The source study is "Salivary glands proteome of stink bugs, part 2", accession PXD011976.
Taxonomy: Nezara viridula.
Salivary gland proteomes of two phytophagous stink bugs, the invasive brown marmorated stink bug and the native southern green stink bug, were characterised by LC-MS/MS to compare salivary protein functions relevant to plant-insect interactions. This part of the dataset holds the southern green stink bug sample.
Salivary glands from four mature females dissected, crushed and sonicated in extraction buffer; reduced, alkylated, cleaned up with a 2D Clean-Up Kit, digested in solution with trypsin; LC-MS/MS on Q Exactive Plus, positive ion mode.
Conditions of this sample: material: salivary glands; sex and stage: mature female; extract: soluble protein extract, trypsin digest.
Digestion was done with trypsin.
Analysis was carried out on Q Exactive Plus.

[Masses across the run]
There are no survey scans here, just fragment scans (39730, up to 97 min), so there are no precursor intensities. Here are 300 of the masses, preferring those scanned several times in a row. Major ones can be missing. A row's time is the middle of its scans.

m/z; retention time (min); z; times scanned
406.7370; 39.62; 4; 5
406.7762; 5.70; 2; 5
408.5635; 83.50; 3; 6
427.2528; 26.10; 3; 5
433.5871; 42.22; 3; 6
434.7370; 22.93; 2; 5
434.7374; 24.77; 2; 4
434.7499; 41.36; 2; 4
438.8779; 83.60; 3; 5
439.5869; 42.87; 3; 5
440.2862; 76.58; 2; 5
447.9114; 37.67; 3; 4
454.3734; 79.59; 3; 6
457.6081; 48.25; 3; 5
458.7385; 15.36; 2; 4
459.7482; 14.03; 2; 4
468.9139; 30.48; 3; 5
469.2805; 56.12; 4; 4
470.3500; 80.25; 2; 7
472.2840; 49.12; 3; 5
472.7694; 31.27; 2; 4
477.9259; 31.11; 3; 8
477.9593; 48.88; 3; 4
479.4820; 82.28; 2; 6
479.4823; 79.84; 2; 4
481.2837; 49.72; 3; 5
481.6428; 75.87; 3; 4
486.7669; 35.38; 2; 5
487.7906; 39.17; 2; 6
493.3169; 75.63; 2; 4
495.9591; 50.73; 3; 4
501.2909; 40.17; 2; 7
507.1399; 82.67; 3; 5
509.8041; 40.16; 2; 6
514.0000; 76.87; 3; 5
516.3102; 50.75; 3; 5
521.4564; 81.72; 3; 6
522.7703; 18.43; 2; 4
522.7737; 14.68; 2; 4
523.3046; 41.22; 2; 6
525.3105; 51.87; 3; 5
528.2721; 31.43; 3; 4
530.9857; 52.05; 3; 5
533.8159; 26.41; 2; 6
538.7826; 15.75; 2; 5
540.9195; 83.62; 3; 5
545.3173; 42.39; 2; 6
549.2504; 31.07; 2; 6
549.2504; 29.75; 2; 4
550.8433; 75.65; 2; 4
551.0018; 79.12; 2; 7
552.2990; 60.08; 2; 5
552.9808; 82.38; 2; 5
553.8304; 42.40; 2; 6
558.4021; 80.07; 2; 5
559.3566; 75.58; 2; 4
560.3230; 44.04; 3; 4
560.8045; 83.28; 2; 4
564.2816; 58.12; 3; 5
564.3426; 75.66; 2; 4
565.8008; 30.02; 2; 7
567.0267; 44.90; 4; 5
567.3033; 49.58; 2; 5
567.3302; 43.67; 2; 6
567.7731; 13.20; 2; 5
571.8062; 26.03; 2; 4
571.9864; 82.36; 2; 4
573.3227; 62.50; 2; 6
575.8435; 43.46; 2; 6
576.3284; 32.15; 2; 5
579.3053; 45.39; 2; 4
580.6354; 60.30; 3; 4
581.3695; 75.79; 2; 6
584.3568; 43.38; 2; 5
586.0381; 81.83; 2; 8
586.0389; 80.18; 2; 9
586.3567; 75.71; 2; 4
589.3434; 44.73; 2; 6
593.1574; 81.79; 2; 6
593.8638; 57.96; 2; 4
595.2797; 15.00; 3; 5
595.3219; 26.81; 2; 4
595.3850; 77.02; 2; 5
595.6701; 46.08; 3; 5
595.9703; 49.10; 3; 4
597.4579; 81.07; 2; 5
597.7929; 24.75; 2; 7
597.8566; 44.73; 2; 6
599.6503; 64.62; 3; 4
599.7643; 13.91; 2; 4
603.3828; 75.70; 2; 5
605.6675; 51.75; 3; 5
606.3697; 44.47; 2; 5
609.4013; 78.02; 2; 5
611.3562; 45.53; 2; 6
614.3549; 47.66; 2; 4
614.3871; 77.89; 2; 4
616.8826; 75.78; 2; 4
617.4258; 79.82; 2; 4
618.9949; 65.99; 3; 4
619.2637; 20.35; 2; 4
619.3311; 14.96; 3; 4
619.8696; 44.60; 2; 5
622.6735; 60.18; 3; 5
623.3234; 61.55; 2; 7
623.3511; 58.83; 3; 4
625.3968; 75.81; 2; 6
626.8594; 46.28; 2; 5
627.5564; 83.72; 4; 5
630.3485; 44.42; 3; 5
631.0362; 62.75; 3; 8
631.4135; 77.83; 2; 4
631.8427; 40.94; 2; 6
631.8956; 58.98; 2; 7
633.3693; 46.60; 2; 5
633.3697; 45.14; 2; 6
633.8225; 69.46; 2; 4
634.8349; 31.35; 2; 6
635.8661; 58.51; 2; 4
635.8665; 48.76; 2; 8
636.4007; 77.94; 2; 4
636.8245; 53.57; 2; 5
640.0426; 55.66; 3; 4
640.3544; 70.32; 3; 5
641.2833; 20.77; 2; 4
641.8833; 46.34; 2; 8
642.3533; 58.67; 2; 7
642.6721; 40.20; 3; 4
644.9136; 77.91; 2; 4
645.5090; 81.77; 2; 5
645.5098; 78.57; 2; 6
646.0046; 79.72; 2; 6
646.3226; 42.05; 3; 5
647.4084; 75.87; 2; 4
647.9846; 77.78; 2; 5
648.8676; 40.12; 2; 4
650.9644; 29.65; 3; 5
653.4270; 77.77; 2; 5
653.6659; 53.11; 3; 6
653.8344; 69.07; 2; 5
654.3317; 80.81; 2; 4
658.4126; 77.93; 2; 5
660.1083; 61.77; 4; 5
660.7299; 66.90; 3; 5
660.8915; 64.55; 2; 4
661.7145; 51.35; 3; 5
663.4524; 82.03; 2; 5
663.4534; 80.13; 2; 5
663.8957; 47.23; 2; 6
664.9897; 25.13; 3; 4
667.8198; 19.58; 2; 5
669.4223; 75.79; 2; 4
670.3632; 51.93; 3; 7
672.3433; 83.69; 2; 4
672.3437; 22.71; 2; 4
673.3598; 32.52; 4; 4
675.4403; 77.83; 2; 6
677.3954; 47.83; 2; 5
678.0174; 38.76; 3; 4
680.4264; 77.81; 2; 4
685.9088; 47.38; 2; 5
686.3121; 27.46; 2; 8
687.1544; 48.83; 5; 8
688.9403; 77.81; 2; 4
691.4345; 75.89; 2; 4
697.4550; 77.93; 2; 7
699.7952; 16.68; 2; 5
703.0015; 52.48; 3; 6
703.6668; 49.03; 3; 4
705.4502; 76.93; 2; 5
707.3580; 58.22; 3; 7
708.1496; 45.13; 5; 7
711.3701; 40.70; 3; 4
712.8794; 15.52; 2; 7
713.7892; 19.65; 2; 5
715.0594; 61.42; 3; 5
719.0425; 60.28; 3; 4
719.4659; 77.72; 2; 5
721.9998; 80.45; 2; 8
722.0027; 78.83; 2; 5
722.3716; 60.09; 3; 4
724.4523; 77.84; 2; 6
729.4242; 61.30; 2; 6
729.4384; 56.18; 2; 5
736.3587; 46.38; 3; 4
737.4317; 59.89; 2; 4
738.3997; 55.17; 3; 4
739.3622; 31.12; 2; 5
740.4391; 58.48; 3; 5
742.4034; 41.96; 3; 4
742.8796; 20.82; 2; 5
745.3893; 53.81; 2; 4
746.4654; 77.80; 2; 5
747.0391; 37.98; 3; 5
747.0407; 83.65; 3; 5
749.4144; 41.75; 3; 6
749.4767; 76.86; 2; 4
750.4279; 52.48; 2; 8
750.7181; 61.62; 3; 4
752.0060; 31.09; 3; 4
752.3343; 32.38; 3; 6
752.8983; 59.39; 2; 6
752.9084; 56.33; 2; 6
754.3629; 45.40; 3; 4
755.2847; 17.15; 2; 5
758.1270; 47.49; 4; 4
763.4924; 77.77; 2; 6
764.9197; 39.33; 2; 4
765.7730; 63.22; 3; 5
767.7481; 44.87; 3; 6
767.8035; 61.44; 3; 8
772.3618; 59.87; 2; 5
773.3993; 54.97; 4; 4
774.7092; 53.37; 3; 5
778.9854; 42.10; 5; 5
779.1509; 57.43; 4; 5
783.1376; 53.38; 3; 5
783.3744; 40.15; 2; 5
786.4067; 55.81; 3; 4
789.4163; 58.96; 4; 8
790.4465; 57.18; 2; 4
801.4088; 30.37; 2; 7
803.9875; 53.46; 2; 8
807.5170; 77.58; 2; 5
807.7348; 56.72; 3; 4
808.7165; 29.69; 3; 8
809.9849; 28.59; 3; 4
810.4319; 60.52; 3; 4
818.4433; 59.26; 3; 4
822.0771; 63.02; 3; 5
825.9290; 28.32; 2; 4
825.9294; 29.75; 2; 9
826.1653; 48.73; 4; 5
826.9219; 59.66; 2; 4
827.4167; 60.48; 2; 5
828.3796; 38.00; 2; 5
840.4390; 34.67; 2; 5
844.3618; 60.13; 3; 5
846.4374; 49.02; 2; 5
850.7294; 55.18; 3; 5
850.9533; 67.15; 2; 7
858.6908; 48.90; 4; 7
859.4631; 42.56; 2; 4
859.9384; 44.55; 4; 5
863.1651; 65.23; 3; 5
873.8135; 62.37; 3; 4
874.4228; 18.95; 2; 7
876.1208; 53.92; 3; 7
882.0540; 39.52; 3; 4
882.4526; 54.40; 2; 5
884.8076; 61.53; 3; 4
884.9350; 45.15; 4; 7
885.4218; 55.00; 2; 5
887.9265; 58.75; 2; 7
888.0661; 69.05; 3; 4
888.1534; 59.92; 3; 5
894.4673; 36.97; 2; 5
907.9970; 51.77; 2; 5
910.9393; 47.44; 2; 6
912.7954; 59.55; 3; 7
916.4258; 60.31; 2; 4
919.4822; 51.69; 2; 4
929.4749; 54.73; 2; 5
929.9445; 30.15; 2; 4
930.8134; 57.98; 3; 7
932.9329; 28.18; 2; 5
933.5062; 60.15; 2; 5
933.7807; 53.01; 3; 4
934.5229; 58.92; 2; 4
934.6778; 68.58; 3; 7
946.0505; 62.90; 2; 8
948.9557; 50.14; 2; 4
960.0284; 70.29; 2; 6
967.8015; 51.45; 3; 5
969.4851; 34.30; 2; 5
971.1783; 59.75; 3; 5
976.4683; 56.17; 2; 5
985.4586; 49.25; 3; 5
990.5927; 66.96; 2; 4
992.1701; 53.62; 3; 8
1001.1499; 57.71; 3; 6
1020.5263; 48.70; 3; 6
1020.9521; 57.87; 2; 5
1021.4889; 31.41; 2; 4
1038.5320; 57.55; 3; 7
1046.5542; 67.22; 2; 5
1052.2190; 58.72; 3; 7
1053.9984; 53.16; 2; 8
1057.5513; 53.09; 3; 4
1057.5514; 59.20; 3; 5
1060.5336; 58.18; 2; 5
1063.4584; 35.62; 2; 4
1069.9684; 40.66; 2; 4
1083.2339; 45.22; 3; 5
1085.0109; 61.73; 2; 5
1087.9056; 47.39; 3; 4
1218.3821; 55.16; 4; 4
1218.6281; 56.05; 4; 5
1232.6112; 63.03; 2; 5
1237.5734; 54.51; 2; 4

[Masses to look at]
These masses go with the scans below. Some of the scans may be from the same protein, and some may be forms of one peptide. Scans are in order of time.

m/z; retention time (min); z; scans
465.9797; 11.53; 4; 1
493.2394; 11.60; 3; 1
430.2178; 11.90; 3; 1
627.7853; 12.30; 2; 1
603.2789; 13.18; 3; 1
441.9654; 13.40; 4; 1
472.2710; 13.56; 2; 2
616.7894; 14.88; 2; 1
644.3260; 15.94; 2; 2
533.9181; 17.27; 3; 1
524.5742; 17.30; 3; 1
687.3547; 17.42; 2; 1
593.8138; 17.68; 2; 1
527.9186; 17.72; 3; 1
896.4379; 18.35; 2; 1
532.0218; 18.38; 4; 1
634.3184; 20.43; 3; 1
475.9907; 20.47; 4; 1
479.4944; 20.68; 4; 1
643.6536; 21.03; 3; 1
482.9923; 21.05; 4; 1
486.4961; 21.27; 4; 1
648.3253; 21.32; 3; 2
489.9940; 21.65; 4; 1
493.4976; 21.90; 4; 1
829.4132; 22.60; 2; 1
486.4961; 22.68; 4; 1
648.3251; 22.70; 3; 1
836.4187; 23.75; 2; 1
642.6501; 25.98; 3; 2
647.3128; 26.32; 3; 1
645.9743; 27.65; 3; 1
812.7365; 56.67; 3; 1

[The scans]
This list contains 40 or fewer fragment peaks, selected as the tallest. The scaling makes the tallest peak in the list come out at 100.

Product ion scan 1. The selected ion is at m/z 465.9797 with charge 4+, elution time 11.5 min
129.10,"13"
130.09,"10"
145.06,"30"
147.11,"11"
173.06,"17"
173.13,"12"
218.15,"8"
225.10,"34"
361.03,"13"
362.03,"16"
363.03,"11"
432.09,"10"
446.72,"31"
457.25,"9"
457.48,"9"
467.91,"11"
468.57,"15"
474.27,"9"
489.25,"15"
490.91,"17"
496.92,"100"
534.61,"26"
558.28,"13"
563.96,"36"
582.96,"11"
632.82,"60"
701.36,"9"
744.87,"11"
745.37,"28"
Candidates:
- N[Deamidated]GSISHSSITHQHQQAK	90%
Protein: Uncharacterized protein (NEZAVI_LOCUS3782, A0A9P0H2R7)
Fragment assignments:
129.10 y1-H2O
130.09 y1-NH3
145.06 a2
147.11 y1
173.06 b2
218.15 y2
225.10 int SH
467.91 y12³⁺
474.27 y4
489.25 y8²⁺
496.92 y13³⁺
534.61 y14³⁺
632.82 y11²⁺
701.36 y12²⁺
744.87 y13²⁺

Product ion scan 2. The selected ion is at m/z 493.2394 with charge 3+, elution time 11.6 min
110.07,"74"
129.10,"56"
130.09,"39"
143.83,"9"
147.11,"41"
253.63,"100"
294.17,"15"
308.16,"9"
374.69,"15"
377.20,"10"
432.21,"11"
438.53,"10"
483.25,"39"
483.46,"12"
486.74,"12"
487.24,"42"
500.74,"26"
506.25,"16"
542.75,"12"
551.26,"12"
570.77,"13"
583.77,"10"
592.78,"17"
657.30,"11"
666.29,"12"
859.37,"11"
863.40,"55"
Candidates:
- HRPDIEDHTTEK	99%
Protein: Uncharacterized protein (NEZAVI_LOCUS3782, A0A9P0H2R7)
Fragment assignments:
110.07 H immonium
129.10 y1-H2O
130.09 y1-NH3
147.11 y1
253.63 b4²⁺
294.17 b2
308.16 y5²⁺
374.69 b6²⁺
377.20 y3
432.21 b7²⁺
486.74 y8²⁺
487.24 parent-H2O³⁺
500.74 b8²⁺
506.25 b4
542.75 b9-NH3²⁺
551.26 b9²⁺
583.77 y10-H2O²⁺
592.78 y10²⁺
657.30 b11-H2O²⁺
666.29 b11²⁺
859.37 y7
863.40 b7

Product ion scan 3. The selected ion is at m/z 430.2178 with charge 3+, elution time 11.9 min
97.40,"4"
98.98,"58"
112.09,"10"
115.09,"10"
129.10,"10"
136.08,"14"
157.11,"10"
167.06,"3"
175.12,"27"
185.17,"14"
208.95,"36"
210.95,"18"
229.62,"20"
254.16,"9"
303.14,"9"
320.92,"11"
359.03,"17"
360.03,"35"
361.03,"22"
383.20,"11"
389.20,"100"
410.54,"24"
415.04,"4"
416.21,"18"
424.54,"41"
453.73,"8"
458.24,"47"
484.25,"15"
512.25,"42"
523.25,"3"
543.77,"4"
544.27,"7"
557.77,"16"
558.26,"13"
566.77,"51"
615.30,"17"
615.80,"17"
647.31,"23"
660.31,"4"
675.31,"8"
Candidates:
- RPEEYRPGER	99%
Protein: Uncharacterized protein (NEZAVI_LOCUS3782, A0A9P0H2R7)
Fragment assignments:
112.09 R-NH3 immonium
136.08 Y immonium
157.11 y1-H2O
175.12 y1
229.62 y4²⁺
254.16 b2
383.20 b3
389.20 y6²⁺
416.21 b6²⁺
424.54 parent-NH3³⁺
453.73 y7²⁺
458.24 y4
484.25 a4
512.25 b4
557.77 b9²⁺
558.26 y9-NH3²⁺
566.77 y9²⁺
647.31 a5
675.31 b5

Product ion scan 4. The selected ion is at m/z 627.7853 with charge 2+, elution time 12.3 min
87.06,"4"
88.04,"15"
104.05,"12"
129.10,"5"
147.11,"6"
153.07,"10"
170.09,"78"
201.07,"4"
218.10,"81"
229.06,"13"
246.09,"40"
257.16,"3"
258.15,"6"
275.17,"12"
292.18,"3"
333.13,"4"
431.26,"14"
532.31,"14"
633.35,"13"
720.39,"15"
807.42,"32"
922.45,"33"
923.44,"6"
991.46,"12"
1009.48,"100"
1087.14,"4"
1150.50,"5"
Candidates:
- NMSDSSTTGVQK	99%
Protein: Uncharacterized protein (NEZAVI_LOCUS3782, A0A9P0H2R7)
Fragment assignments:
87.06 a1
88.04 D immonium
104.05 M immonium
129.10 y1-H2O
147.11 y1
218.10 a2
229.06 b2-NH3
246.09 b2
257.16 y2-H2O
258.15 y2-NH3
275.17 y2
333.13 b3
431.26 y4
532.31 y5
633.35 y6
720.39 y7
807.42 y8
922.45 y9
991.46 y10-H2O
1009.48 y10

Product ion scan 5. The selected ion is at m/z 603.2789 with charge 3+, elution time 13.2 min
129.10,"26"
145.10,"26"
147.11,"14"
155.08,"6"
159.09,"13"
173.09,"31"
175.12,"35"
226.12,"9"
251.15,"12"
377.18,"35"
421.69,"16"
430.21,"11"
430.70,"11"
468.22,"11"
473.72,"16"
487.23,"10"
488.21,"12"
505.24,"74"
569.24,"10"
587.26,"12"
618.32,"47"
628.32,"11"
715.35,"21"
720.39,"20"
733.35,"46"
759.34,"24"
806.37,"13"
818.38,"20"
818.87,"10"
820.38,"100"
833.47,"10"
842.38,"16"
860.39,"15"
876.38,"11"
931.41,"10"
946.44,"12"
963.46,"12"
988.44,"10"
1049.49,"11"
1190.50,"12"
Candidates:
- ATTGHYQTQSDIQSDR	99%
Protein: Uncharacterized protein (NEZAVI_LOCUS3782, A0A9P0H2R7)
Fragment assignments:
145.10 a2
155.08 b2-H2O
173.09 b2
175.12 y1
377.18 y3
421.69 b8-H2O²⁺
430.70 b8²⁺
468.22 b5
487.23 y4-H2O
488.21 y4-NH3
505.24 y4
618.32 y5
733.35 y6
759.34 b7
820.38 y7
842.38 b8-H2O
860.39 b8
931.41 y8-NH3
988.44 b9
1049.49 y9
1190.50 b11

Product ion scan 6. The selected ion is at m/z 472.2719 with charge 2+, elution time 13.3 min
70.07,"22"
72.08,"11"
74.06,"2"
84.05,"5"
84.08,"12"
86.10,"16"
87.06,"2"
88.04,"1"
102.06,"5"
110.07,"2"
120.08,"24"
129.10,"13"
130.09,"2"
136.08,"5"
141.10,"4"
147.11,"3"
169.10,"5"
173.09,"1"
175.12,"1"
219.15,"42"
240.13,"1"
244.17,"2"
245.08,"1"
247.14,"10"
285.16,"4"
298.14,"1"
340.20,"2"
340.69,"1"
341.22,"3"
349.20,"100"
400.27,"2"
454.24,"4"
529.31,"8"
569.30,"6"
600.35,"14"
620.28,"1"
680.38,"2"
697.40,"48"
Candidates:
- FVPAERPK	99%
Protein: Uncharacterized protein (NEZAVI_LOCUS3782, A0A9P0H2R7)
Fragment assignments:
70.07 P immonium
72.08 V immonium
84.05 E-H2O immonium
84.08 K-NH3 immonium
102.06 E immonium
120.08 F immonium
129.10 y1-H2O
130.09 y1-NH3
141.10 int PA-CO
147.11 y1
169.10 int PA
219.15 a2
244.17 y2
247.14 b2
298.14 int PAE
340.20 y6-H2O²⁺
340.69 y6-NH3²⁺
349.20 y6²⁺
400.27 y3
454.24 int PAER
529.31 y4
600.35 y5
680.38 y6-NH3
697.40 y6

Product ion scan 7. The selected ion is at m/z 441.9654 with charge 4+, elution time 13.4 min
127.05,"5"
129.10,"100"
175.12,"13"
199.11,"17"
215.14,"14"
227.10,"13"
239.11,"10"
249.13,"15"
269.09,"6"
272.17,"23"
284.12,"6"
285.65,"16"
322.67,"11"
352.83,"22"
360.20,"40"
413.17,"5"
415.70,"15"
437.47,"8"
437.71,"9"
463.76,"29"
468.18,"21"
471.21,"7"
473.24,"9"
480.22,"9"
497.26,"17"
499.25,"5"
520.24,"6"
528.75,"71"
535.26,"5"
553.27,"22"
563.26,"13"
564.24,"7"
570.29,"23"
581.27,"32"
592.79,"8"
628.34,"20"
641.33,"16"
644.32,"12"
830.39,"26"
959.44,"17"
Candidates:
- HTDNLKPEGEFHGQR	99%
Protein: Uncharacterized protein (NEZAVI_LOCUS3782, A0A9P0H2R7)
Fragment assignments:
175.12 y1
199.11 int PE-CO
227.10 int PE
239.11 b2
249.13 y4²⁺
284.12 int PEG
322.67 y5²⁺
352.83 y9³⁺
360.20 y3
413.17 int PEGE
415.70 y7²⁺
437.47 parent-H2O⁴⁺
437.71 parent-NH3⁴⁺
468.18 b4
480.22 y8²⁺
497.26 y4
520.24 y9-NH3²⁺
528.75 y9²⁺
553.27 a5
563.26 b5-H2O
564.24 b5-NH3
581.27 b5
592.79 y10²⁺
644.32 y5
830.39 y7
959.44 y8

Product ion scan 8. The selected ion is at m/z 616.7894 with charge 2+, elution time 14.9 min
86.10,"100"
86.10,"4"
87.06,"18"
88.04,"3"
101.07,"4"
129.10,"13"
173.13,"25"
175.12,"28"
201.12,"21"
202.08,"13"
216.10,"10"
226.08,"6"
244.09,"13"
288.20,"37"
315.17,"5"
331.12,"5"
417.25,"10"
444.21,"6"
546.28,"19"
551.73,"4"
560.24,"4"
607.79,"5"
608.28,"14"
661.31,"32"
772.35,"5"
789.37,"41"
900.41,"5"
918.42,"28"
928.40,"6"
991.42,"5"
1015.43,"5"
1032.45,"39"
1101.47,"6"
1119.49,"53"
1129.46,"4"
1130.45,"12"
Candidates:
- ISNEQDEELR	99%
Protein: Uncharacterized protein (NEZAVI_LOCUS3782, A0A9P0H2R7)
Fragment assignments:
86.10 L/I immonium
87.06 N immonium
88.04 D immonium
101.07 Q immonium
173.13 a2
175.12 y1
201.12 b2
202.08 int SN
216.10 int NE-CO
226.08 int NE-H2O
244.09 int NE
288.20 y2
315.17 b3
331.12 int SNE
417.25 y3
444.21 b4
546.28 y4
551.73 y9-NH3²⁺
607.79 parent-H2O²⁺
661.31 y5
772.35 y6-NH3
789.37 y6
900.41 y7-H2O
918.42 y7
1015.43 y8-NH3
1032.45 y8
1101.47 y9-H2O
1119.49 y9

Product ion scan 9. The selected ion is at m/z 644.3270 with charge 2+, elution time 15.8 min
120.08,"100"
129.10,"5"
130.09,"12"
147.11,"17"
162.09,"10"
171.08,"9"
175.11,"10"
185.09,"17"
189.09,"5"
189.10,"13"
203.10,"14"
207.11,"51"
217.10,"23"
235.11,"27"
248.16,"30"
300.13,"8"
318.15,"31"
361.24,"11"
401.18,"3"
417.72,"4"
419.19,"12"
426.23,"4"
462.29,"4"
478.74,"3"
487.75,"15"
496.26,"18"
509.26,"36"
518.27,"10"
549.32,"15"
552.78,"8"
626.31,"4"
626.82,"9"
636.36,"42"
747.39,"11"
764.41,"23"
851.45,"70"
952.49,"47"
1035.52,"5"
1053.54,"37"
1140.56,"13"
Candidates:
- FSTTSQSSTITK	99%
Protein: Uncharacterized protein (NEZAVI_LOCUS3782, A0A9P0H2R7)
Fragment assignments:
120.08 F immonium
129.10 y1-H2O
130.09 y1-NH3
147.11 y1
171.08 int ST-H2O
175.11 int TT-CO
185.09 int TT-H2O
189.09 int ST
203.10 int TT
207.11 a2
217.10 b2-H2O
235.11 b2
248.16 y2
318.15 b3-H2O
361.24 y3
417.72 y8-NH3²⁺
419.19 b4-H2O
426.23 y8²⁺
462.29 y4
518.27 y10-H2O²⁺
549.32 y5
636.36 y6
747.39 y7-NH3
764.41 y7
851.45 y8
952.49 y9
1035.52 y10-H2O
1053.54 y10
1140.56 y11

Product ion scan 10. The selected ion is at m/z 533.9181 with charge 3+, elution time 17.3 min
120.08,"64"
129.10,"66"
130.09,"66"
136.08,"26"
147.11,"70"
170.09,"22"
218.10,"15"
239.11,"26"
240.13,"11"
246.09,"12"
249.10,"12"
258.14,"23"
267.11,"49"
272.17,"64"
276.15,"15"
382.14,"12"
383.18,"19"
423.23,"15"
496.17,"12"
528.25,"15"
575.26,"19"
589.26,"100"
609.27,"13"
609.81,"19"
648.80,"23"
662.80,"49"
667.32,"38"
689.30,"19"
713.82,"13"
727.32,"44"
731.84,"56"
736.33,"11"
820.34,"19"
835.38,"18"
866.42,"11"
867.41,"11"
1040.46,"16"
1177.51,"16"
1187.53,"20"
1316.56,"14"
Candidates:
- HEDNLRPEGEFEK	99%
Protein: Uncharacterized protein (NEZAVI_LOCUS3782, A0A9P0H2R7)
Fragment assignments:
120.08 F immonium
129.10 y1-H2O
130.09 y1-NH3
147.11 y1
239.11 a2
249.10 b2-H2O
258.14 y2-H2O
267.11 b2
276.15 y2
382.14 b3
383.18 b6²⁺
423.23 y3
528.25 parent-NH3³⁺
589.26 b10²⁺
609.27 b5
609.81 y10²⁺
662.80 b11²⁺
667.32 y11²⁺
727.32 b12²⁺
731.84 y12²⁺
835.38 y7
1177.51 b10

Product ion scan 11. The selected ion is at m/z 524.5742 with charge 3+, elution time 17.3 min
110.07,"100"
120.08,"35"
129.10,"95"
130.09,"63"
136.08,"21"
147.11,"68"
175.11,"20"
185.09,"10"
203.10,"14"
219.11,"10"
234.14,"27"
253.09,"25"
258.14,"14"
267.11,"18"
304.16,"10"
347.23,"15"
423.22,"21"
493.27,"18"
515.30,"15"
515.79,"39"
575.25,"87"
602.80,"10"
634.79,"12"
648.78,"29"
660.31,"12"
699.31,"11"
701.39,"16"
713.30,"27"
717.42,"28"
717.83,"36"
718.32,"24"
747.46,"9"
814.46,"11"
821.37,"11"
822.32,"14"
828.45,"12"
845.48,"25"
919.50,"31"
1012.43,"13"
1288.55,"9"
Candidates:
- HDDNLRPEGDFEK	99%
Protein: Uncharacterized protein (NEZAVI_LOCUS3782, A0A9P0H2R7)
Fragment assignments:
110.07 H immonium
120.08 F immonium
129.10 y1-H2O
130.09 y1-NH3
147.11 y1
253.09 b2
258.14 y2-H2O
423.22 y3
575.25 b10²⁺
602.80 y10²⁺
648.78 b11²⁺
660.31 y11²⁺
713.30 b12²⁺
717.83 y12²⁺
821.37 y7

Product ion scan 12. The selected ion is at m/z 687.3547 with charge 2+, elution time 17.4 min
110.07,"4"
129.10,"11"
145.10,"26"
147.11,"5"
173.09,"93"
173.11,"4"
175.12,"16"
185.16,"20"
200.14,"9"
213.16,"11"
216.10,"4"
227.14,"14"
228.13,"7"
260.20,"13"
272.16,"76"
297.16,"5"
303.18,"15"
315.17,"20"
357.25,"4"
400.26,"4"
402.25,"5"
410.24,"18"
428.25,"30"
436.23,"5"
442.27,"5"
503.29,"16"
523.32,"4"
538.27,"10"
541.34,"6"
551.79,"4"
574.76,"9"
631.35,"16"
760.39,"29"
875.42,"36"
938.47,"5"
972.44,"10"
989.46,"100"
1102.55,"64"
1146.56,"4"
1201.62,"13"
Candidates:
- TAVINDEQTVQR	99%
Protein: Uncharacterized protein (NEZAVI_LOCUS3782, A0A9P0H2R7)
Fragment assignments:
145.10 a2
173.09 b2
175.12 y1
185.16 int VI-CO
200.14 int IN-CO
213.16 int VI
228.13 int IN
272.16 b3
303.18 y2
402.25 y3
503.29 y4
551.79 y9²⁺
631.35 y5
760.39 y6
875.42 y7
972.44 y8-NH3
989.46 y8
1102.55 y9
1201.62 y10

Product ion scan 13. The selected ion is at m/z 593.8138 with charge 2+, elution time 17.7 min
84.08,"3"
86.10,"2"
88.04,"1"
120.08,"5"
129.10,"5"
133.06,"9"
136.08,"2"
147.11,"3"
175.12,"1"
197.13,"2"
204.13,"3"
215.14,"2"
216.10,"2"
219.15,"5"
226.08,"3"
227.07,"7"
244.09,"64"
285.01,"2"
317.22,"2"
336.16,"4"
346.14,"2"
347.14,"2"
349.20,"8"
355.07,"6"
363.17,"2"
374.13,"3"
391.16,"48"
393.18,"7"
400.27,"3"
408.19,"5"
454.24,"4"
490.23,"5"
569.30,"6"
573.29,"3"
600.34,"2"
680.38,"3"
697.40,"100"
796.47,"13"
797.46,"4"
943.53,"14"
Relative to scan 6, the neutral mass is about 243.08 Da heavier. Recurring here: scan 6's y1, y3, y5, y6 and y6²⁺. Moved by the same mass: scan 6's b2 to 490.23 (b4 here).
Candidates:
- DQFVPAERPK	99%
Protein: Uncharacterized protein (NEZAVI_LOCUS3782, A0A9P0H2R7)
Fragment assignments:
84.08 K-NH3 immonium
88.04 a1
120.08 F immonium
129.10 y1-H2O
147.11 y1
197.13 int VP
216.10 a2
226.08 b2-H2O
227.07 b2-NH3
244.09 b2
349.20 y6²⁺
363.17 a3
374.13 b3-NH3
391.16 b3
400.27 y3
454.24 int PAER
490.23 b4
600.34 y5
680.38 y6-NH3
697.40 y6
796.47 y7
943.53 y8

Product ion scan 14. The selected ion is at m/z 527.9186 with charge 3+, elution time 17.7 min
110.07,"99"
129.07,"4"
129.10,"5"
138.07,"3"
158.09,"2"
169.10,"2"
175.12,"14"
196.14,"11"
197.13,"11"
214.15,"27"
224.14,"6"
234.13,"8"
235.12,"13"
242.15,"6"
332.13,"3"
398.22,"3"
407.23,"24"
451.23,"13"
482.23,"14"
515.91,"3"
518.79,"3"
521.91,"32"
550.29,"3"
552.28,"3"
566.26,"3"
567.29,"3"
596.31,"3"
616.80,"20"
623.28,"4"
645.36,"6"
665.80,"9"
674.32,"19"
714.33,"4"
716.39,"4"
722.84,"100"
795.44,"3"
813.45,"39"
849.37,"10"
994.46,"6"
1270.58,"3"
Candidates:
- HPDNLRPEGDFER	99%
Protein: Uncharacterized protein (NEZAVI_LOCUS3782, A0A9P0H2R7)
Fragment assignments:
110.07 H immonium
158.09 y1-NH3
175.12 y1
235.12 b2
332.13 b3-H2O
451.23 y3
482.23 y12³⁺
521.91 parent-H2O³⁺
566.26 y4
616.80 y10²⁺
623.28 y5
665.80 y11-NH3²⁺
674.32 y11²⁺
714.33 y12-NH3²⁺
722.84 y12²⁺
849.37 y7

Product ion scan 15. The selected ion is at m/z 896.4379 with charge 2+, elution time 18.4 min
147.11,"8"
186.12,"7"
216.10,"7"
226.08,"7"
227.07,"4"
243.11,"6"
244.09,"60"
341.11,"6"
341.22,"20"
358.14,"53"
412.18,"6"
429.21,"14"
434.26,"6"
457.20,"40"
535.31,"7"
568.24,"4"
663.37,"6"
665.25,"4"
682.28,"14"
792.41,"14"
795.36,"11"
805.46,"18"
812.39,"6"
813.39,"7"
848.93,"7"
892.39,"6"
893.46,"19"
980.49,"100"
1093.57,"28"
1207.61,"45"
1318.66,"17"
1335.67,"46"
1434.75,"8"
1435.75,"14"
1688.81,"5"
Candidates:
- NENVQNISTEQTSTVK	99%
Protein: Uncharacterized protein (NEZAVI_LOCUS3782, A0A9P0H2R7)
Fragment assignments:
147.11 y1
216.10 a2
226.08 b2-H2O
227.07 b2-NH3
243.11 int QN
244.09 b2
341.11 b3-NH3
358.14 b3
429.21 a4
434.26 y4
457.20 b4
535.31 y5
568.24 b5-NH3
663.37 y6
682.28 b6-NH3
792.41 y7
795.36 b7-NH3
812.39 b7
893.46 y8
980.49 y9
1093.57 y10
1207.61 y11
1318.66 y12-NH3
1335.67 y12
1434.75 y13
1435.75 y13 isotope

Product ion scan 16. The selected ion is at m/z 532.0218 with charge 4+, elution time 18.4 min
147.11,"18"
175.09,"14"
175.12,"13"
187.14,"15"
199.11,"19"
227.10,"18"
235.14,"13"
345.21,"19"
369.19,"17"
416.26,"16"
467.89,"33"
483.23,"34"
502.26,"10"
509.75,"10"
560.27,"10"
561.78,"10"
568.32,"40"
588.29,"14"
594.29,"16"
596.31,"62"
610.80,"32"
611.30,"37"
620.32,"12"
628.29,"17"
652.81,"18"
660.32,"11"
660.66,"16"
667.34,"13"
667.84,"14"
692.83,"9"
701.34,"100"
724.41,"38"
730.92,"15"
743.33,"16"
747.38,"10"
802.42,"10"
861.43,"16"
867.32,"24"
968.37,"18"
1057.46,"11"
Candidates:
- RPDNLKPEGDFERPEPTK	99%
Protein: Uncharacterized protein (NEZAVI_LOCUS3782, A0A9P0H2R7)
Fragment assignments:
147.11 y1
199.11 int PT
227.10 int PE
345.21 y3
369.19 b3
467.89 y12³⁺
483.23 b4
502.26 y8²⁺
561.78 b10²⁺
568.32 a5
588.29 y10²⁺
594.29 b15³⁺
596.31 b5
652.81 y11²⁺
660.32 b17³⁺
660.66 b17³⁺ isotope
692.83 y12-NH3²⁺
701.34 y12²⁺
724.41 b6

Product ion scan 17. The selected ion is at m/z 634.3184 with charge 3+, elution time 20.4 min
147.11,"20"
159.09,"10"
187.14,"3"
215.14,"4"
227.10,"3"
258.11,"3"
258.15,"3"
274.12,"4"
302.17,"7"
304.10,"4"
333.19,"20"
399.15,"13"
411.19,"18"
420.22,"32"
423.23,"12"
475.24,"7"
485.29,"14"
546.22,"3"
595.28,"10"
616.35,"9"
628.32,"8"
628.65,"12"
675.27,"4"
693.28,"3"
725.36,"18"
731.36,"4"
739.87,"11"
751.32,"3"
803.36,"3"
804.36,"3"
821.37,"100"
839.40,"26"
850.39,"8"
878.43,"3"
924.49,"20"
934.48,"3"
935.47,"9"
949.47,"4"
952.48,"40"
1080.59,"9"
Candidates:
- QVRPEDNLKPEGDFEK	90%
Protein: Uncharacterized protein (NEZAVI_LOCUS3782, A0A9P0H2R7)
Fragment assignments:
147.11 y1
227.10 int PE
258.15 y2-H2O
399.15 int PEGD
411.19 y7²⁺
423.23 y3
475.24 y8²⁺
546.22 int PEGDF
595.28 y5
628.32 parent-H2O³⁺
628.65 parent-NH3³⁺
675.27 int PEGDFE
725.36 b6
731.36 b13-NH3²⁺
739.87 b13²⁺
803.36 y7-H2O
804.36 y7-H2O isotope
821.37 y7
839.40 b7
878.43 y15-NH3²⁺
924.49 a8
934.48 b8-H2O
935.47 b8-NH3
949.47 y8
952.48 b8
1080.59 b9

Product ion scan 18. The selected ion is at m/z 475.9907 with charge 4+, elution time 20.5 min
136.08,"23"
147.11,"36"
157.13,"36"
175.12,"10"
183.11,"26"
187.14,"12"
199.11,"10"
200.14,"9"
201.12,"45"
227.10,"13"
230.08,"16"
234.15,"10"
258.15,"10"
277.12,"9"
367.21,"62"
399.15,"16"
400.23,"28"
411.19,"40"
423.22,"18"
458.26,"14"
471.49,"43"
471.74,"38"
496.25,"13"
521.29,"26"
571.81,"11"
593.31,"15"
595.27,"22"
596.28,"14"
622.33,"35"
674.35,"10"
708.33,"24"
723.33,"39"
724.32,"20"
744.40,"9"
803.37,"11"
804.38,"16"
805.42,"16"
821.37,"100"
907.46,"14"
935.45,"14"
The same neutral mass as scan 17, in a different charge state and at about the same time. Recurring here: scan 17's y1, y3, y5, y7 and y7²⁺.
Candidates:
- QVRPEDNLKPEGDFEK	90%
Protein: Uncharacterized protein (NEZAVI_LOCUS3782, A0A9P0H2R7)
Fragment assignments:
147.11 y1
199.11 int PE-CO
200.14 a2
227.10 int PE
230.08 int DN
258.15 y2-H2O
277.12 int FE
367.21 b3-NH3
399.15 int PEGD
411.19 y7²⁺
423.22 y3
471.49 parent-H2O⁴⁺
471.74 parent-NH3⁴⁺
593.31 b5-NH3
595.27 y5
708.33 b6-NH3
724.32 y6
821.37 y7
935.45 b8-NH3

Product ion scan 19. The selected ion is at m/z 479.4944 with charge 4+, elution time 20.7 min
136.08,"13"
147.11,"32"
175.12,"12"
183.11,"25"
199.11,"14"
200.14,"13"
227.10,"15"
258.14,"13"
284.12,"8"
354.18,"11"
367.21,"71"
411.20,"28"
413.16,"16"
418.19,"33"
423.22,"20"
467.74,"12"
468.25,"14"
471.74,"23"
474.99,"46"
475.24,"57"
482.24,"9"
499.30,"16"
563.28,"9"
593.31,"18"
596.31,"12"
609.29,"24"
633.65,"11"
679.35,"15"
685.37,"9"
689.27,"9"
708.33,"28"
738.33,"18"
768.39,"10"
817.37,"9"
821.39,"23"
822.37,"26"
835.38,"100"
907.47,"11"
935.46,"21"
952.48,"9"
Candidates:
- QVRPEDNLKPEGEFEK	99%
Protein: Uncharacterized protein (NEZAVI_LOCUS3782, A0A9P0H2R7)
Fragment assignments:
147.11 y1
199.11 int PE-CO
200.14 a2
227.10 int PE
258.14 y2-H2O
284.12 int PEG
354.18 b6-H2O²⁺
367.21 b3-NH3
411.20 b7-H2O²⁺
413.16 int PEGE
418.19 y7²⁺
423.22 y3
467.74 b8-H2O²⁺
474.99 parent-H2O⁴⁺
475.24 parent-NH3⁴⁺
482.24 y8²⁺
563.28 y14³⁺
593.31 b5-NH3
596.31 y15³⁺
609.29 y5
708.33 b6-NH3
738.33 y6
817.37 y7-H2O
821.39 b7-H2O
822.37 b7-NH3
835.38 y7
935.46 b8-NH3
952.48 b8

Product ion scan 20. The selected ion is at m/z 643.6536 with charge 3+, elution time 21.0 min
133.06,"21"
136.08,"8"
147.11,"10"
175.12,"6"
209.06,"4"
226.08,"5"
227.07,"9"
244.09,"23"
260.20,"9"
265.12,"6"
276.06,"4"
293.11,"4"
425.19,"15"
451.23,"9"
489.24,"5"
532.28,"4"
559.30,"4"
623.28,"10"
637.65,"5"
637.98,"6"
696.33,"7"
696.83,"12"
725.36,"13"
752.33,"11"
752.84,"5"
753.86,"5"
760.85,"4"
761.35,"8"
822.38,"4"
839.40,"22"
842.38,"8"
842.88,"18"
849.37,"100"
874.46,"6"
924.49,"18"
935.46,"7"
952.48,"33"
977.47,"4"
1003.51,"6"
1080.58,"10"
Candidates:
- QVRPEDNLKPEGDFER	99%
Protein: Uncharacterized protein (NEZAVI_LOCUS3782, A0A9P0H2R7)
Fragment assignments:
175.12 y1
425.19 y7²⁺
451.23 y3
489.24 y8²⁺
532.28 b9-NH3²⁺
623.28 y5
637.65 parent-H2O³⁺
637.98 parent-NH3³⁺
725.36 b6
822.38 b7-NH3
839.40 b7
849.37 y7
924.49 a8
935.46 b8-NH3
952.48 b8
977.47 y8
1080.58 b9

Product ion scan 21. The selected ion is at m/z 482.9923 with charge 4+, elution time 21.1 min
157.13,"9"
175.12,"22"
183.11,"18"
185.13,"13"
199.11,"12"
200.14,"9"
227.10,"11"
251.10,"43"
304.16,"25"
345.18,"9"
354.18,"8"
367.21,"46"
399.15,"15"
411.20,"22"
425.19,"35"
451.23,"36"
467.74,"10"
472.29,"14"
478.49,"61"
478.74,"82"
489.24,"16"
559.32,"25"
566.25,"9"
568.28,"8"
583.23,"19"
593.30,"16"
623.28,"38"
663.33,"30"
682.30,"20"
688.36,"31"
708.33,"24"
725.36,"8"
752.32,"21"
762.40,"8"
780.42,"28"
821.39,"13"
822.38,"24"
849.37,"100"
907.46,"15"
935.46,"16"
Same neutral mass as scan 20, in a different charge state and at about the same time. Recurring here: scan 20's b6, y1, y3, y5, y7, y7²⁺ and y8²⁺.
Candidates:
- QVRPEDNLKPEGDFER	99%
Protein: Uncharacterized protein (NEZAVI_LOCUS3782, A0A9P0H2R7)
Fragment assignments:
175.12 y1
199.11 int PE-CO
200.14 a2
227.10 int PE
304.16 y2
354.18 b6-H2O²⁺
367.21 b3-NH3
399.15 int PEGD
411.20 b7-H2O²⁺
425.19 y7²⁺
451.23 y3
467.74 b8-H2O²⁺
478.49 parent-H2O⁴⁺
478.74 parent-NH3⁴⁺
489.24 y8²⁺
566.25 y4
593.30 b5-NH3
623.28 y5
708.33 b6-NH3
725.36 b6
752.32 y6
821.39 b7-H2O
822.38 b7-NH3
849.37 y7
935.46 b8-NH3

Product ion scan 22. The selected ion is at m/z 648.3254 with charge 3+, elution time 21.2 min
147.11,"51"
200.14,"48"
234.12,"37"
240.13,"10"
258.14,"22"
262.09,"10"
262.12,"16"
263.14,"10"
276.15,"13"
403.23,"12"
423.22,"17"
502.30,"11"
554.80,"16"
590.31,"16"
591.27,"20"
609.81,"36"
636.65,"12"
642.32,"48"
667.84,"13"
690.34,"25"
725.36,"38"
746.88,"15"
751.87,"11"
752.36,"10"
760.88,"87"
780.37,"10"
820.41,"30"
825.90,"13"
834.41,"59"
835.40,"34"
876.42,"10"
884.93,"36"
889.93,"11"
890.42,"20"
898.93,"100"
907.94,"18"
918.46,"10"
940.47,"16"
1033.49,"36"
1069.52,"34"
Candidates:
- QVRPEDNLRPEGEFEK	90%
- QIRPDDNLRPEGEFEK	10%
Protein: Uncharacterized protein (NEZAVI_LOCUS3782, A0A9P0H2R7)
Fragment assignments, taking the likeliest candidate:
147.11 y1
200.14 a2
258.14 y2-H2O
276.15 y2
423.22 y3
554.80 b9²⁺
609.81 y10²⁺
642.32 parent-H2O³⁺
667.84 b11²⁺
725.36 b6
751.87 b13-H2O²⁺
752.36 b13-NH3²⁺
760.88 b13²⁺
780.37 y13²⁺
825.90 b14-NH3²⁺
834.41 b14²⁺
889.93 b15-H2O²⁺
890.42 b15-NH3²⁺
898.93 b15²⁺

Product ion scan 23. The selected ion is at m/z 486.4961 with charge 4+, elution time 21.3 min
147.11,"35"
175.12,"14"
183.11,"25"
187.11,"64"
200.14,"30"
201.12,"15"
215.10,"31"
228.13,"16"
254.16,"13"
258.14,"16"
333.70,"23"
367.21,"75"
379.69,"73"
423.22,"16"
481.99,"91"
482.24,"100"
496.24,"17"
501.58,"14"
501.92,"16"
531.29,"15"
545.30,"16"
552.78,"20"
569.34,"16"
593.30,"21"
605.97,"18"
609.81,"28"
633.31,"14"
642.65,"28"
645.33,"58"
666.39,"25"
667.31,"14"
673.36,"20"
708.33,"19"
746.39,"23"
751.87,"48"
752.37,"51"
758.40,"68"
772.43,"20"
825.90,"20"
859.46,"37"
The same neutral mass as scan 22, at another charge and at about the same time. Recurring here: that scan's y1, y3 and y10²⁺.
Candidates:
- QVRPEDNLRPEGEFEK	80%
- QIRPDDNLRPEGEFEK	10%
Protein: Uncharacterized protein (NEZAVI_LOCUS3782, A0A9P0H2R7), if the peptide is right
Fragment assignments, taking the likeliest candidate:
147.11 y1
200.14 a2
228.13 b2
254.16 int RP
258.14 y2-H2O
367.21 b3-NH3
423.22 y3
481.99 parent-H2O⁴⁺
482.24 parent-NH3⁴⁺
496.24 y8²⁺
552.78 y9²⁺
593.30 b5-NH3
609.81 y10²⁺
667.31 y11²⁺
708.33 b6-NH3
751.87 b13-H2O²⁺
752.37 b13-NH3²⁺
825.90 b14-NH3²⁺

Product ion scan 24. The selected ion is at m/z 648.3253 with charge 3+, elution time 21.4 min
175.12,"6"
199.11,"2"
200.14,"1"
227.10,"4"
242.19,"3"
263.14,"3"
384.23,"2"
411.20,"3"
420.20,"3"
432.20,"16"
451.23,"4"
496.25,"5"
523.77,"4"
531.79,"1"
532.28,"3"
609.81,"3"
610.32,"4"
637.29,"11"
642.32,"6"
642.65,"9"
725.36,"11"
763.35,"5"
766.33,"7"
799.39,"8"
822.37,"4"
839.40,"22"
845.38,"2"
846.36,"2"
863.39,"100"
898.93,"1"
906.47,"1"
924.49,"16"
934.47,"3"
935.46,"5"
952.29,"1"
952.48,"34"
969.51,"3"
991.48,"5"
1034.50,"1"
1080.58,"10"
Candidates:
- QVRPEDNLKPEGEFER	99%
Protein: Uncharacterized protein (NEZAVI_LOCUS3782, A0A9P0H2R7)
Fragment assignments:
175.12 y1
199.11 int PE-CO
200.14 a2
227.10 int PE
242.19 int LK
384.23 b3
411.20 b7-H2O²⁺
420.20 b7²⁺
432.20 y7²⁺
451.23 y3
496.25 y8²⁺
531.79 b9-H2O²⁺
532.28 b9-NH3²⁺
609.81 y10²⁺
637.29 y5
642.32 parent-H2O³⁺
642.65 parent-NH3³⁺
725.36 b6
766.33 y6
822.37 b7-NH3
839.40 b7
845.38 y7-H2O
846.36 y7-NH3
863.39 y7
924.49 a8
934.47 b8-H2O
935.46 b8-NH3
952.48 b8
991.48 y8
1080.58 b9

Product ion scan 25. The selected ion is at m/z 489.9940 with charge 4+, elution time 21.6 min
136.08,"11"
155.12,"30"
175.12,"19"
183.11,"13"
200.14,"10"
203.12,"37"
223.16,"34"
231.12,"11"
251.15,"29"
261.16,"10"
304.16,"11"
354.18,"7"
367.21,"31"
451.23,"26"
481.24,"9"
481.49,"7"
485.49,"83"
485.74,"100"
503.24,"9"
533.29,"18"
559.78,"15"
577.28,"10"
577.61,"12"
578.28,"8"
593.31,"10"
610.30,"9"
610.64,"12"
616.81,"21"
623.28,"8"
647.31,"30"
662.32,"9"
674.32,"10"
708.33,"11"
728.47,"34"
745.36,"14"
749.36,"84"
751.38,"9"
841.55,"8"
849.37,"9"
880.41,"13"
Candidates:
- QVRPEDNLRPEGDFER	99%
Protein: Uncharacterized protein (NEZAVI_LOCUS3782, A0A9P0H2R7)
Fragment assignments:
175.12 y1
200.14 a2
304.16 y2
354.18 b6-H2O²⁺
367.21 b3-NH3
451.23 y3
485.49 parent-H2O⁴⁺
485.74 parent-NH3⁴⁺
503.24 y8²⁺
559.78 y9²⁺
577.28 y14³⁺
577.61 y14³⁺ isotope
593.31 b5-NH3
610.30 y15³⁺
610.64 y15³⁺ isotope
616.81 y10²⁺
623.28 y5
674.32 y11²⁺
708.33 b6-NH3
745.36 b13-NH3²⁺
849.37 y7

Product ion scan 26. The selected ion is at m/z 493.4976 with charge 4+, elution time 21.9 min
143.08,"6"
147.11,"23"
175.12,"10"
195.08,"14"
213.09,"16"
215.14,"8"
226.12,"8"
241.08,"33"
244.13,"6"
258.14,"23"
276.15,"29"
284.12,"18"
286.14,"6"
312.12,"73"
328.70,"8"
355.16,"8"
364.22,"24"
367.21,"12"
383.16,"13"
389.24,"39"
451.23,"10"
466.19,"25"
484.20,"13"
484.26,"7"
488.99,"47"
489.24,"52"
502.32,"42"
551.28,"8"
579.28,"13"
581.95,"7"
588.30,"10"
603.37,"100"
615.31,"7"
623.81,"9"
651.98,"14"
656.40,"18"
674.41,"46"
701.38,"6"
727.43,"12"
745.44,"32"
Candidates:
- QVRPEDNLRPEGEFER	90%
Protein: Uncharacterized protein (NEZAVI_LOCUS3782, A0A9P0H2R7)
Fragment assignments:
175.12 y1
226.12 y3²⁺
367.21 b3-NH3
451.23 y3
488.99 parent-H2O⁴⁺
489.24 parent-NH3⁴⁺
581.95 y14³⁺
623.81 y10²⁺

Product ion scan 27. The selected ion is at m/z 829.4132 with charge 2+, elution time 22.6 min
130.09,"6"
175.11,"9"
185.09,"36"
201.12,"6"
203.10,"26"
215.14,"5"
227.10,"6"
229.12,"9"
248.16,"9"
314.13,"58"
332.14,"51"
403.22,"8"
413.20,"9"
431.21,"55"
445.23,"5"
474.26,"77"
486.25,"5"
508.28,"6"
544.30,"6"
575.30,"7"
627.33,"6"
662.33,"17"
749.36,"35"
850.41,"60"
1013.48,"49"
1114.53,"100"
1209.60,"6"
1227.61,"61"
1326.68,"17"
Candidates:
- TTEVITYTSSTPETK	99%
Protein: Uncharacterized protein (NEZAVI_LOCUS3782, A0A9P0H2R7)
Fragment assignments:
130.09 y1-NH3
175.11 a2
185.09 b2-H2O
201.12 int EV-CO
203.10 b2
215.14 int IT
227.10 int PE
229.12 int EV
248.16 y2
314.13 b3-H2O
332.14 b3
403.22 a4
413.20 b4-H2O
431.21 b4
474.26 y4
544.30 b5
575.30 y5
627.33 b6-H2O
662.33 y6
749.36 y7
850.41 y8
1013.48 y9
1114.53 y10
1209.60 y11-H2O
1227.61 y11
1326.68 y12

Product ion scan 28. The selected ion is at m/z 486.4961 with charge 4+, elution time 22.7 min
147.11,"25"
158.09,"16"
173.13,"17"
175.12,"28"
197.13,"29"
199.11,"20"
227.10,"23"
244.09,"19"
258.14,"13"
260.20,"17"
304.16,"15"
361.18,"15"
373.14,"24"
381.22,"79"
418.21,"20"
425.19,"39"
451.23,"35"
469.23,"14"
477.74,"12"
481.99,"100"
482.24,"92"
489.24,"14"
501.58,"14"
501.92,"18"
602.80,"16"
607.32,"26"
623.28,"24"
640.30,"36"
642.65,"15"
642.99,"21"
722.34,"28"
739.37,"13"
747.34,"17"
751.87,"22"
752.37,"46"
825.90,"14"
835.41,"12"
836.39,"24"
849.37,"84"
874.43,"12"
Candidates:
- QIRPEDNLKPEGDFER	90%
Protein: Uncharacterized protein (NEZAVI_LOCUS3782, A0A9P0H2R7)
Fragment assignments:
158.09 y1-NH3
175.12 y1
199.11 int PE-CO
227.10 int PE
304.16 y2
361.18 b6-H2O²⁺
381.22 b3-NH3
418.21 b7-H2O²⁺
425.19 y7²⁺
451.23 y3
481.99 parent-H2O⁴⁺
482.24 parent-NH3⁴⁺
489.24 y8²⁺
602.80 y10²⁺
607.32 b5-NH3
623.28 y5
722.34 b6-NH3
739.37 b6
835.41 b7-H2O
836.39 b7-NH3
849.37 y7

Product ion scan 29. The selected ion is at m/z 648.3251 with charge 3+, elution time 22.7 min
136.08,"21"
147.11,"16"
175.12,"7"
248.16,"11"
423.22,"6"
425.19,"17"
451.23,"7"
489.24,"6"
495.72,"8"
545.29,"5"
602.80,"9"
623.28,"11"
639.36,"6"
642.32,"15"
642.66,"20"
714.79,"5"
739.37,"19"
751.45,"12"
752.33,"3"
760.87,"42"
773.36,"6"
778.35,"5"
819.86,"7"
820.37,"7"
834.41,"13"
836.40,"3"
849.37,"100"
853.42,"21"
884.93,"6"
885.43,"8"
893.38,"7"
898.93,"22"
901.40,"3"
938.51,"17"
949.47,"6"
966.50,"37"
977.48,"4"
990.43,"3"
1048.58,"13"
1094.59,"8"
Same neutral mass as scan 28, at another charge and at about the same time. The peaks in common include that scan's b6, y1, y3, y5, y7, y7²⁺, y8²⁺ and y10²⁺.
Candidates:
- QIRPEDNLKPEGDFER	99%
Protein: Uncharacterized protein (NEZAVI_LOCUS3782, A0A9P0H2R7)
Fragment assignments:
175.12 y1
248.16 b4²⁺
425.19 y7²⁺
451.23 y3
489.24 y8²⁺
602.80 y10²⁺
623.28 y5
642.32 parent-H2O³⁺
642.66 parent-NH3³⁺
739.37 b6
752.33 y6
773.36 y13²⁺
836.40 b7-NH3
849.37 y7
853.42 b7
884.93 b15²⁺
885.43 b15²⁺ isotope
938.51 a8
949.47 b8-NH3
966.50 b8
977.48 y8
1094.59 b9

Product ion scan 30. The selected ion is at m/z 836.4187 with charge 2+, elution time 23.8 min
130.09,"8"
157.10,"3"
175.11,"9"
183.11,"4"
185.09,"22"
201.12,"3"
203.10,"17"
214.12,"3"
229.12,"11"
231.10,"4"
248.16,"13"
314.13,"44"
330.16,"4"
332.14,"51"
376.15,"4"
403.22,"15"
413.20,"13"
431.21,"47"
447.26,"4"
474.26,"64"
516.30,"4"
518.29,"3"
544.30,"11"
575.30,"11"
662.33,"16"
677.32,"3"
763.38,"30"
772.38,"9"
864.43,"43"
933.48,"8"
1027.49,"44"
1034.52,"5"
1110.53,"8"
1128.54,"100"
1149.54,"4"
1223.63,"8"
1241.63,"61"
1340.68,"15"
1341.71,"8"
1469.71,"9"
Candidates:
- TTEVITYTTSTPETK	99%
Protein: Uncharacterized protein (NEZAVI_LOCUS3782, A0A9P0H2R7)
Fragment assignments:
130.09 y1-NH3
175.11 a2
185.09 b2-H2O
203.10 b2
231.10 int TE
248.16 y2
314.13 b3-H2O
330.16 int TEV
332.14 b3
403.22 a4
413.20 b4-H2O
431.21 b4
474.26 y4
516.30 a5
544.30 b5
575.30 y5
662.33 y6
763.38 y7
864.43 y8
1027.49 y9
1110.53 y10-H2O
1128.54 y10
1241.63 y11
Likely also present: LDM[Oxidation]M[Oxidation]DTGLNMAGTAAK/2 at m/z 836.37, with b2 229.12, b3 376.15, y5 447.26, y6 518.29, y10 933.48, y11 1034.52

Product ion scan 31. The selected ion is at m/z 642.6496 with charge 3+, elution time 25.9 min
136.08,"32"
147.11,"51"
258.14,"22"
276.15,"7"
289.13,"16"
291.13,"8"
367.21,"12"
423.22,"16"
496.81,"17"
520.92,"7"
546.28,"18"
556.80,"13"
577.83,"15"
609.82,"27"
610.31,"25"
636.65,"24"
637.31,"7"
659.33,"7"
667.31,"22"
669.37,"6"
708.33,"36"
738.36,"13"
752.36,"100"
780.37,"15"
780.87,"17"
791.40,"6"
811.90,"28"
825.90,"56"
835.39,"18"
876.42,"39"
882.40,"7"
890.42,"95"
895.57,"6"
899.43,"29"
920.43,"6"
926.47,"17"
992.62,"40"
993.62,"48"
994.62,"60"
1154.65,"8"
Against scan 22, the neutral mass is about 17.03 Da lighter. Recurring here: scan 22's y1, y2, y3 and y13²⁺. Shifted by that mass, divided by the ion's charge: scan 22's b6 to 708.33, b9²⁺ to 546.28, b11²⁺ to 659.33, b13²⁺ to 752.36, b14²⁺ to 825.90.
Candidates:
- [Gln->pyro-Glu]-QVRPEDNLRPEGEFEK	99%
Protein: Uncharacterized protein (NEZAVI_LOCUS3782, A0A9P0H2R7)
Fragment assignments:
147.11 y1
258.14 y2-H2O
276.15 y2
367.21 b3
423.22 y3
546.28 b9²⁺
636.65 parent-H2O³⁺
659.33 b11²⁺
708.33 b6
752.36 b13²⁺
780.37 y13²⁺
780.87 y13²⁺ isotope
825.90 b14²⁺
835.39 y7
890.42 b15²⁺

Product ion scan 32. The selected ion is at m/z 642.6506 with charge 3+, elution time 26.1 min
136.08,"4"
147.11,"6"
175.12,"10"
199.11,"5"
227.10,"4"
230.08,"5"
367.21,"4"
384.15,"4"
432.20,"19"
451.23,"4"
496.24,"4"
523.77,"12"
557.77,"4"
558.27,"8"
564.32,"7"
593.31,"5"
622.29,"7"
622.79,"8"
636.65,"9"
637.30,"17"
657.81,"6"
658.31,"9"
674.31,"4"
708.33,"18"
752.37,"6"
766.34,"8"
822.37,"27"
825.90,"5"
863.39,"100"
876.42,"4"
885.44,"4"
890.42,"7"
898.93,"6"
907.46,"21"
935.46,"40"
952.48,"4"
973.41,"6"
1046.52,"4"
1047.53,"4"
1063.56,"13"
Relative to scan 24, this peptide measures about 17.02 Da lighter. The peaks in common include scan 24's y1, y3, y5, y6, y7, y7²⁺ and y8²⁺. Shifted by that mass: scan 24's b3 to 367.21, b6 to 708.33, b7 to 822.37, b8 to 935.46, b9 to 1063.56.
Candidates:
- [Gln->pyro-Glu]-QVRPEDNLKPEGEFER	99%
Protein: Uncharacterized protein (NEZAVI_LOCUS3782, A0A9P0H2R7)
Fragment assignments:
175.12 y1
199.11 int PE-CO
227.10 int PE
367.21 b3
432.20 y7²⁺
451.23 y3
496.24 y8²⁺
523.77 b9-NH3²⁺
593.31 b5
636.65 parent-H2O³⁺
637.30 y5
708.33 b6
766.34 y6
822.37 b7
863.39 y7
876.42 b15²⁺
907.46 a8
935.46 b8
1046.52 b9-NH3
1047.53 b9-NH3 isotope
1063.56 b9

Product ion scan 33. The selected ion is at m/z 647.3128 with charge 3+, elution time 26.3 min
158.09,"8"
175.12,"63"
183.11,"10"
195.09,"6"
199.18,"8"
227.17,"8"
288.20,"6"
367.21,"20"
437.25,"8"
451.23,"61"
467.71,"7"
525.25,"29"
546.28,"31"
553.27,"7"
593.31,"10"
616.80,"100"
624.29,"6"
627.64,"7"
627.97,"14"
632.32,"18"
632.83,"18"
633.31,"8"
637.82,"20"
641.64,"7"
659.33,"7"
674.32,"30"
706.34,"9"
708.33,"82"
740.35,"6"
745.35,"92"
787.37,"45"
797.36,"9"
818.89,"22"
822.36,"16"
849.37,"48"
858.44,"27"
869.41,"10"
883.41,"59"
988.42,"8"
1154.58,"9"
Against scan 25, this peptide measures about 17.03 Da lighter. Recurring here: scan 25's y1, y3, y7, y10²⁺ and y11²⁺.
Candidates:
- [Gln->pyro-Glu]-QVRPEDNLRPEGDFER	99%
Protein: Uncharacterized protein (NEZAVI_LOCUS3782, A0A9P0H2R7)
Fragment assignments:
158.09 y1-NH3
175.12 y1
183.11 a2
367.21 b3
451.23 y3
525.25 y13³⁺
546.28 b9²⁺
593.31 b5
616.80 y10²⁺
641.64 parent-NH3³⁺
659.33 b11²⁺
674.32 y11²⁺
708.33 b6
745.35 b13²⁺
787.37 y13²⁺
818.89 b14²⁺
849.37 y7
883.41 b15²⁺

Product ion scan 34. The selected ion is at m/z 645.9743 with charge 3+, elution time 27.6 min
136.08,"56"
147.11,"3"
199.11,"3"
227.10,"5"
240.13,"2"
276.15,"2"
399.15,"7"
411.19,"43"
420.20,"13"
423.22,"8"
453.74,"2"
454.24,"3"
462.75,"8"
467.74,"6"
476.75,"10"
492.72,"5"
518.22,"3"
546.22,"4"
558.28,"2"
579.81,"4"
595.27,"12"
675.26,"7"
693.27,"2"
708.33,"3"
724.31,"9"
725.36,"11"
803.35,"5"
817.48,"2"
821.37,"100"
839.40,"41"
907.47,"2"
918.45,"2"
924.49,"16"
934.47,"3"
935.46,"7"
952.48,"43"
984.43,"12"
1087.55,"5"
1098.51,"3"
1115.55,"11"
Candidates:
- QVRPEDNLYPEGDFEK	99%
Protein: Uncharacterized protein (NEZAVI_LOCUS3782, A0A9P0H2R7)
Fragment assignments:
136.08 Y immonium
147.11 y1
199.11 int PE-CO
227.10 int PE
276.15 y2
399.15 int PEGD
411.19 y7²⁺
420.20 b7²⁺
423.22 y3
467.74 b8-H2O²⁺
476.75 b8²⁺
492.72 y8²⁺
546.22 int PEGDF
558.28 b9²⁺
595.27 y5
675.26 int PEGDFE
708.33 b6-NH3
724.31 y6
725.36 b6
803.35 y7-H2O
821.37 y7
839.40 b7
924.49 a8
934.47 b8-H2O
935.46 b8-NH3
952.48 b8
984.43 y8
1087.55 a9
1098.51 b9-NH3
1115.55 b9

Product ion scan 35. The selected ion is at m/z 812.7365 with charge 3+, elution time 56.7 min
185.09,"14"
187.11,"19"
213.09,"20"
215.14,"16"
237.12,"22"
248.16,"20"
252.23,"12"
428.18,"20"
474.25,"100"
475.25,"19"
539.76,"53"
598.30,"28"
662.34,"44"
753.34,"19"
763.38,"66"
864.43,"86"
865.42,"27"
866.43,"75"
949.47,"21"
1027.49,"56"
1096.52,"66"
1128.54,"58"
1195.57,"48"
Candidates:
- SPDQPDLITEVITYTTSTPETK	99%
Protein: Uncharacterized protein (NEZAVI_LOCUS3782, A0A9P0H2R7)
Fragment assignments:
185.09 b2
213.09 int PD
215.14 int IT
248.16 y2
428.18 b4
474.25 y4
662.34 y6
753.34 b7
763.38 y7
864.43 y8
866.43 b8
949.47 b9-H2O
1027.49 y9
1096.52 b10
1128.54 y10
1195.57 b11

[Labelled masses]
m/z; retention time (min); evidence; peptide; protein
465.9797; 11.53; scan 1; N[Deamidated]GSISHSSITHQHQQAK; Uncharacterized protein (A0A9P0H2R7)
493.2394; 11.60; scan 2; HRPDIEDHTTEK; Uncharacterized protein (A0A9P0H2R7)
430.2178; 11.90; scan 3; RPEEYRPGER; Uncharacterized protein (A0A9P0H2R7)
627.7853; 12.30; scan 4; NMSDSSTTGVQK; Uncharacterized protein (A0A9P0H2R7)
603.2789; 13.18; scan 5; ATTGHYQTQSDIQSDR; Uncharacterized protein (A0A9P0H2R7)
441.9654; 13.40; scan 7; HTDNLKPEGEFHGQR; Uncharacterized protein (A0A9P0H2R7)
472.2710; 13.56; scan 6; FVPAERPK; Uncharacterized protein (A0A9P0H2R7)
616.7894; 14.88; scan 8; ISNEQDEELR; Uncharacterized protein (A0A9P0H2R7)
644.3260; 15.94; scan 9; FSTTSQSSTITK; Uncharacterized protein (A0A9P0H2R7)
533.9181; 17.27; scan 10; HEDNLRPEGEFEK; Uncharacterized protein (A0A9P0H2R7)
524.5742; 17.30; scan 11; HDDNLRPEGDFEK; Uncharacterized protein (A0A9P0H2R7)
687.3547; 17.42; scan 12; TAVINDEQTVQR; Uncharacterized protein (A0A9P0H2R7)
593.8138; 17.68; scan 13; DQFVPAERPK; Uncharacterized protein (A0A9P0H2R7)
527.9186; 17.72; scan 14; HPDNLRPEGDFER; Uncharacterized protein (A0A9P0H2R7)
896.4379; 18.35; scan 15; NENVQNISTEQTSTVK; Uncharacterized protein (A0A9P0H2R7)
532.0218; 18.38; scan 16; RPDNLKPEGDFERPEPTK; Uncharacterized protein (A0A9P0H2R7)
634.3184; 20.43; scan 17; QVRPEDNLKPEGDFEK; Uncharacterized protein (A0A9P0H2R7)
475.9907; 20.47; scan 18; QVRPEDNLKPEGDFEK; Uncharacterized protein (A0A9P0H2R7)
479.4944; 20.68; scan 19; QVRPEDNLKPEGEFEK; Uncharacterized protein (A0A9P0H2R7)
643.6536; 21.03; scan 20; QVRPEDNLKPEGDFER; Uncharacterized protein (A0A9P0H2R7)
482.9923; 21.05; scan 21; QVRPEDNLKPEGDFER; Uncharacterized protein (A0A9P0H2R7)
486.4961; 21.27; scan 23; QVRPEDNLRPEGEFEK (uncertain); Uncharacterized protein (A0A9P0H2R7), if the peptide is right
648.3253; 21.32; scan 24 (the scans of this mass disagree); QVRPEDNLKPEGEFER; Uncharacterized protein (A0A9P0H2R7)
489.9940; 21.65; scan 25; QVRPEDNLRPEGDFER; Uncharacterized protein (A0A9P0H2R7)
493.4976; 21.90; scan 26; QVRPEDNLRPEGEFER; Uncharacterized protein (A0A9P0H2R7)
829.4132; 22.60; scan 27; TTEVITYTSSTPETK; Uncharacterized protein (A0A9P0H2R7)
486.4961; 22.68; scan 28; QIRPEDNLKPEGDFER; Uncharacterized protein (A0A9P0H2R7)
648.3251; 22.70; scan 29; QIRPEDNLKPEGDFER; Uncharacterized protein (A0A9P0H2R7)
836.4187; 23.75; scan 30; TTEVITYTTSTPETK; Uncharacterized protein (A0A9P0H2R7)
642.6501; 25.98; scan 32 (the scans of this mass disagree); [Gln->pyro-Glu]-QVRPEDNLKPEGEFER; Uncharacterized protein (A0A9P0H2R7)
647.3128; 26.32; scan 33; [Gln->pyro-Glu]-QVRPEDNLRPEGDFER; Uncharacterized protein (A0A9P0H2R7)
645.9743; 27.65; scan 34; QVRPEDNLYPEGDFEK; Uncharacterized protein (A0A9P0H2R7)
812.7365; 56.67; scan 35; SPDQPDLITEVITYTTSTPETK; Uncharacterized protein (A0A9P0H2R7)

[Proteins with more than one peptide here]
- Scans 1, 2, 3, 4, 5, 6, 7, 8, 9, 10, 11, 12, 13, 14, 15, 16, 17, 18, 19, 20, 21, 22, 24, 25, 26, 27, 28, 29, 30, 31, 32, 33, 34 and 35: 28 peptides of Uncharacterized protein (NEZAVI_LOCUS3782, A0A9P0H2R7). These scans cover residues 389-404, 660-671, 934-943, 1081-1092, 1148-1159, 1313-1327, 1569-1583, 1912-1933, 2443-2458, 2475-2492, 2520-2529, 3170-3185, 3199-3214, 3257-3272, 3286-3301, 3315-3330, 3431-3446, 3779-3794, 4156-4171, 4391-4403, 5566-5578, 5609-5618, 5885-5897, 5943-5957, 6111-6126, 6147-6158 and 6175-6191 of its 6464 residues. Scan 23 may belong here too.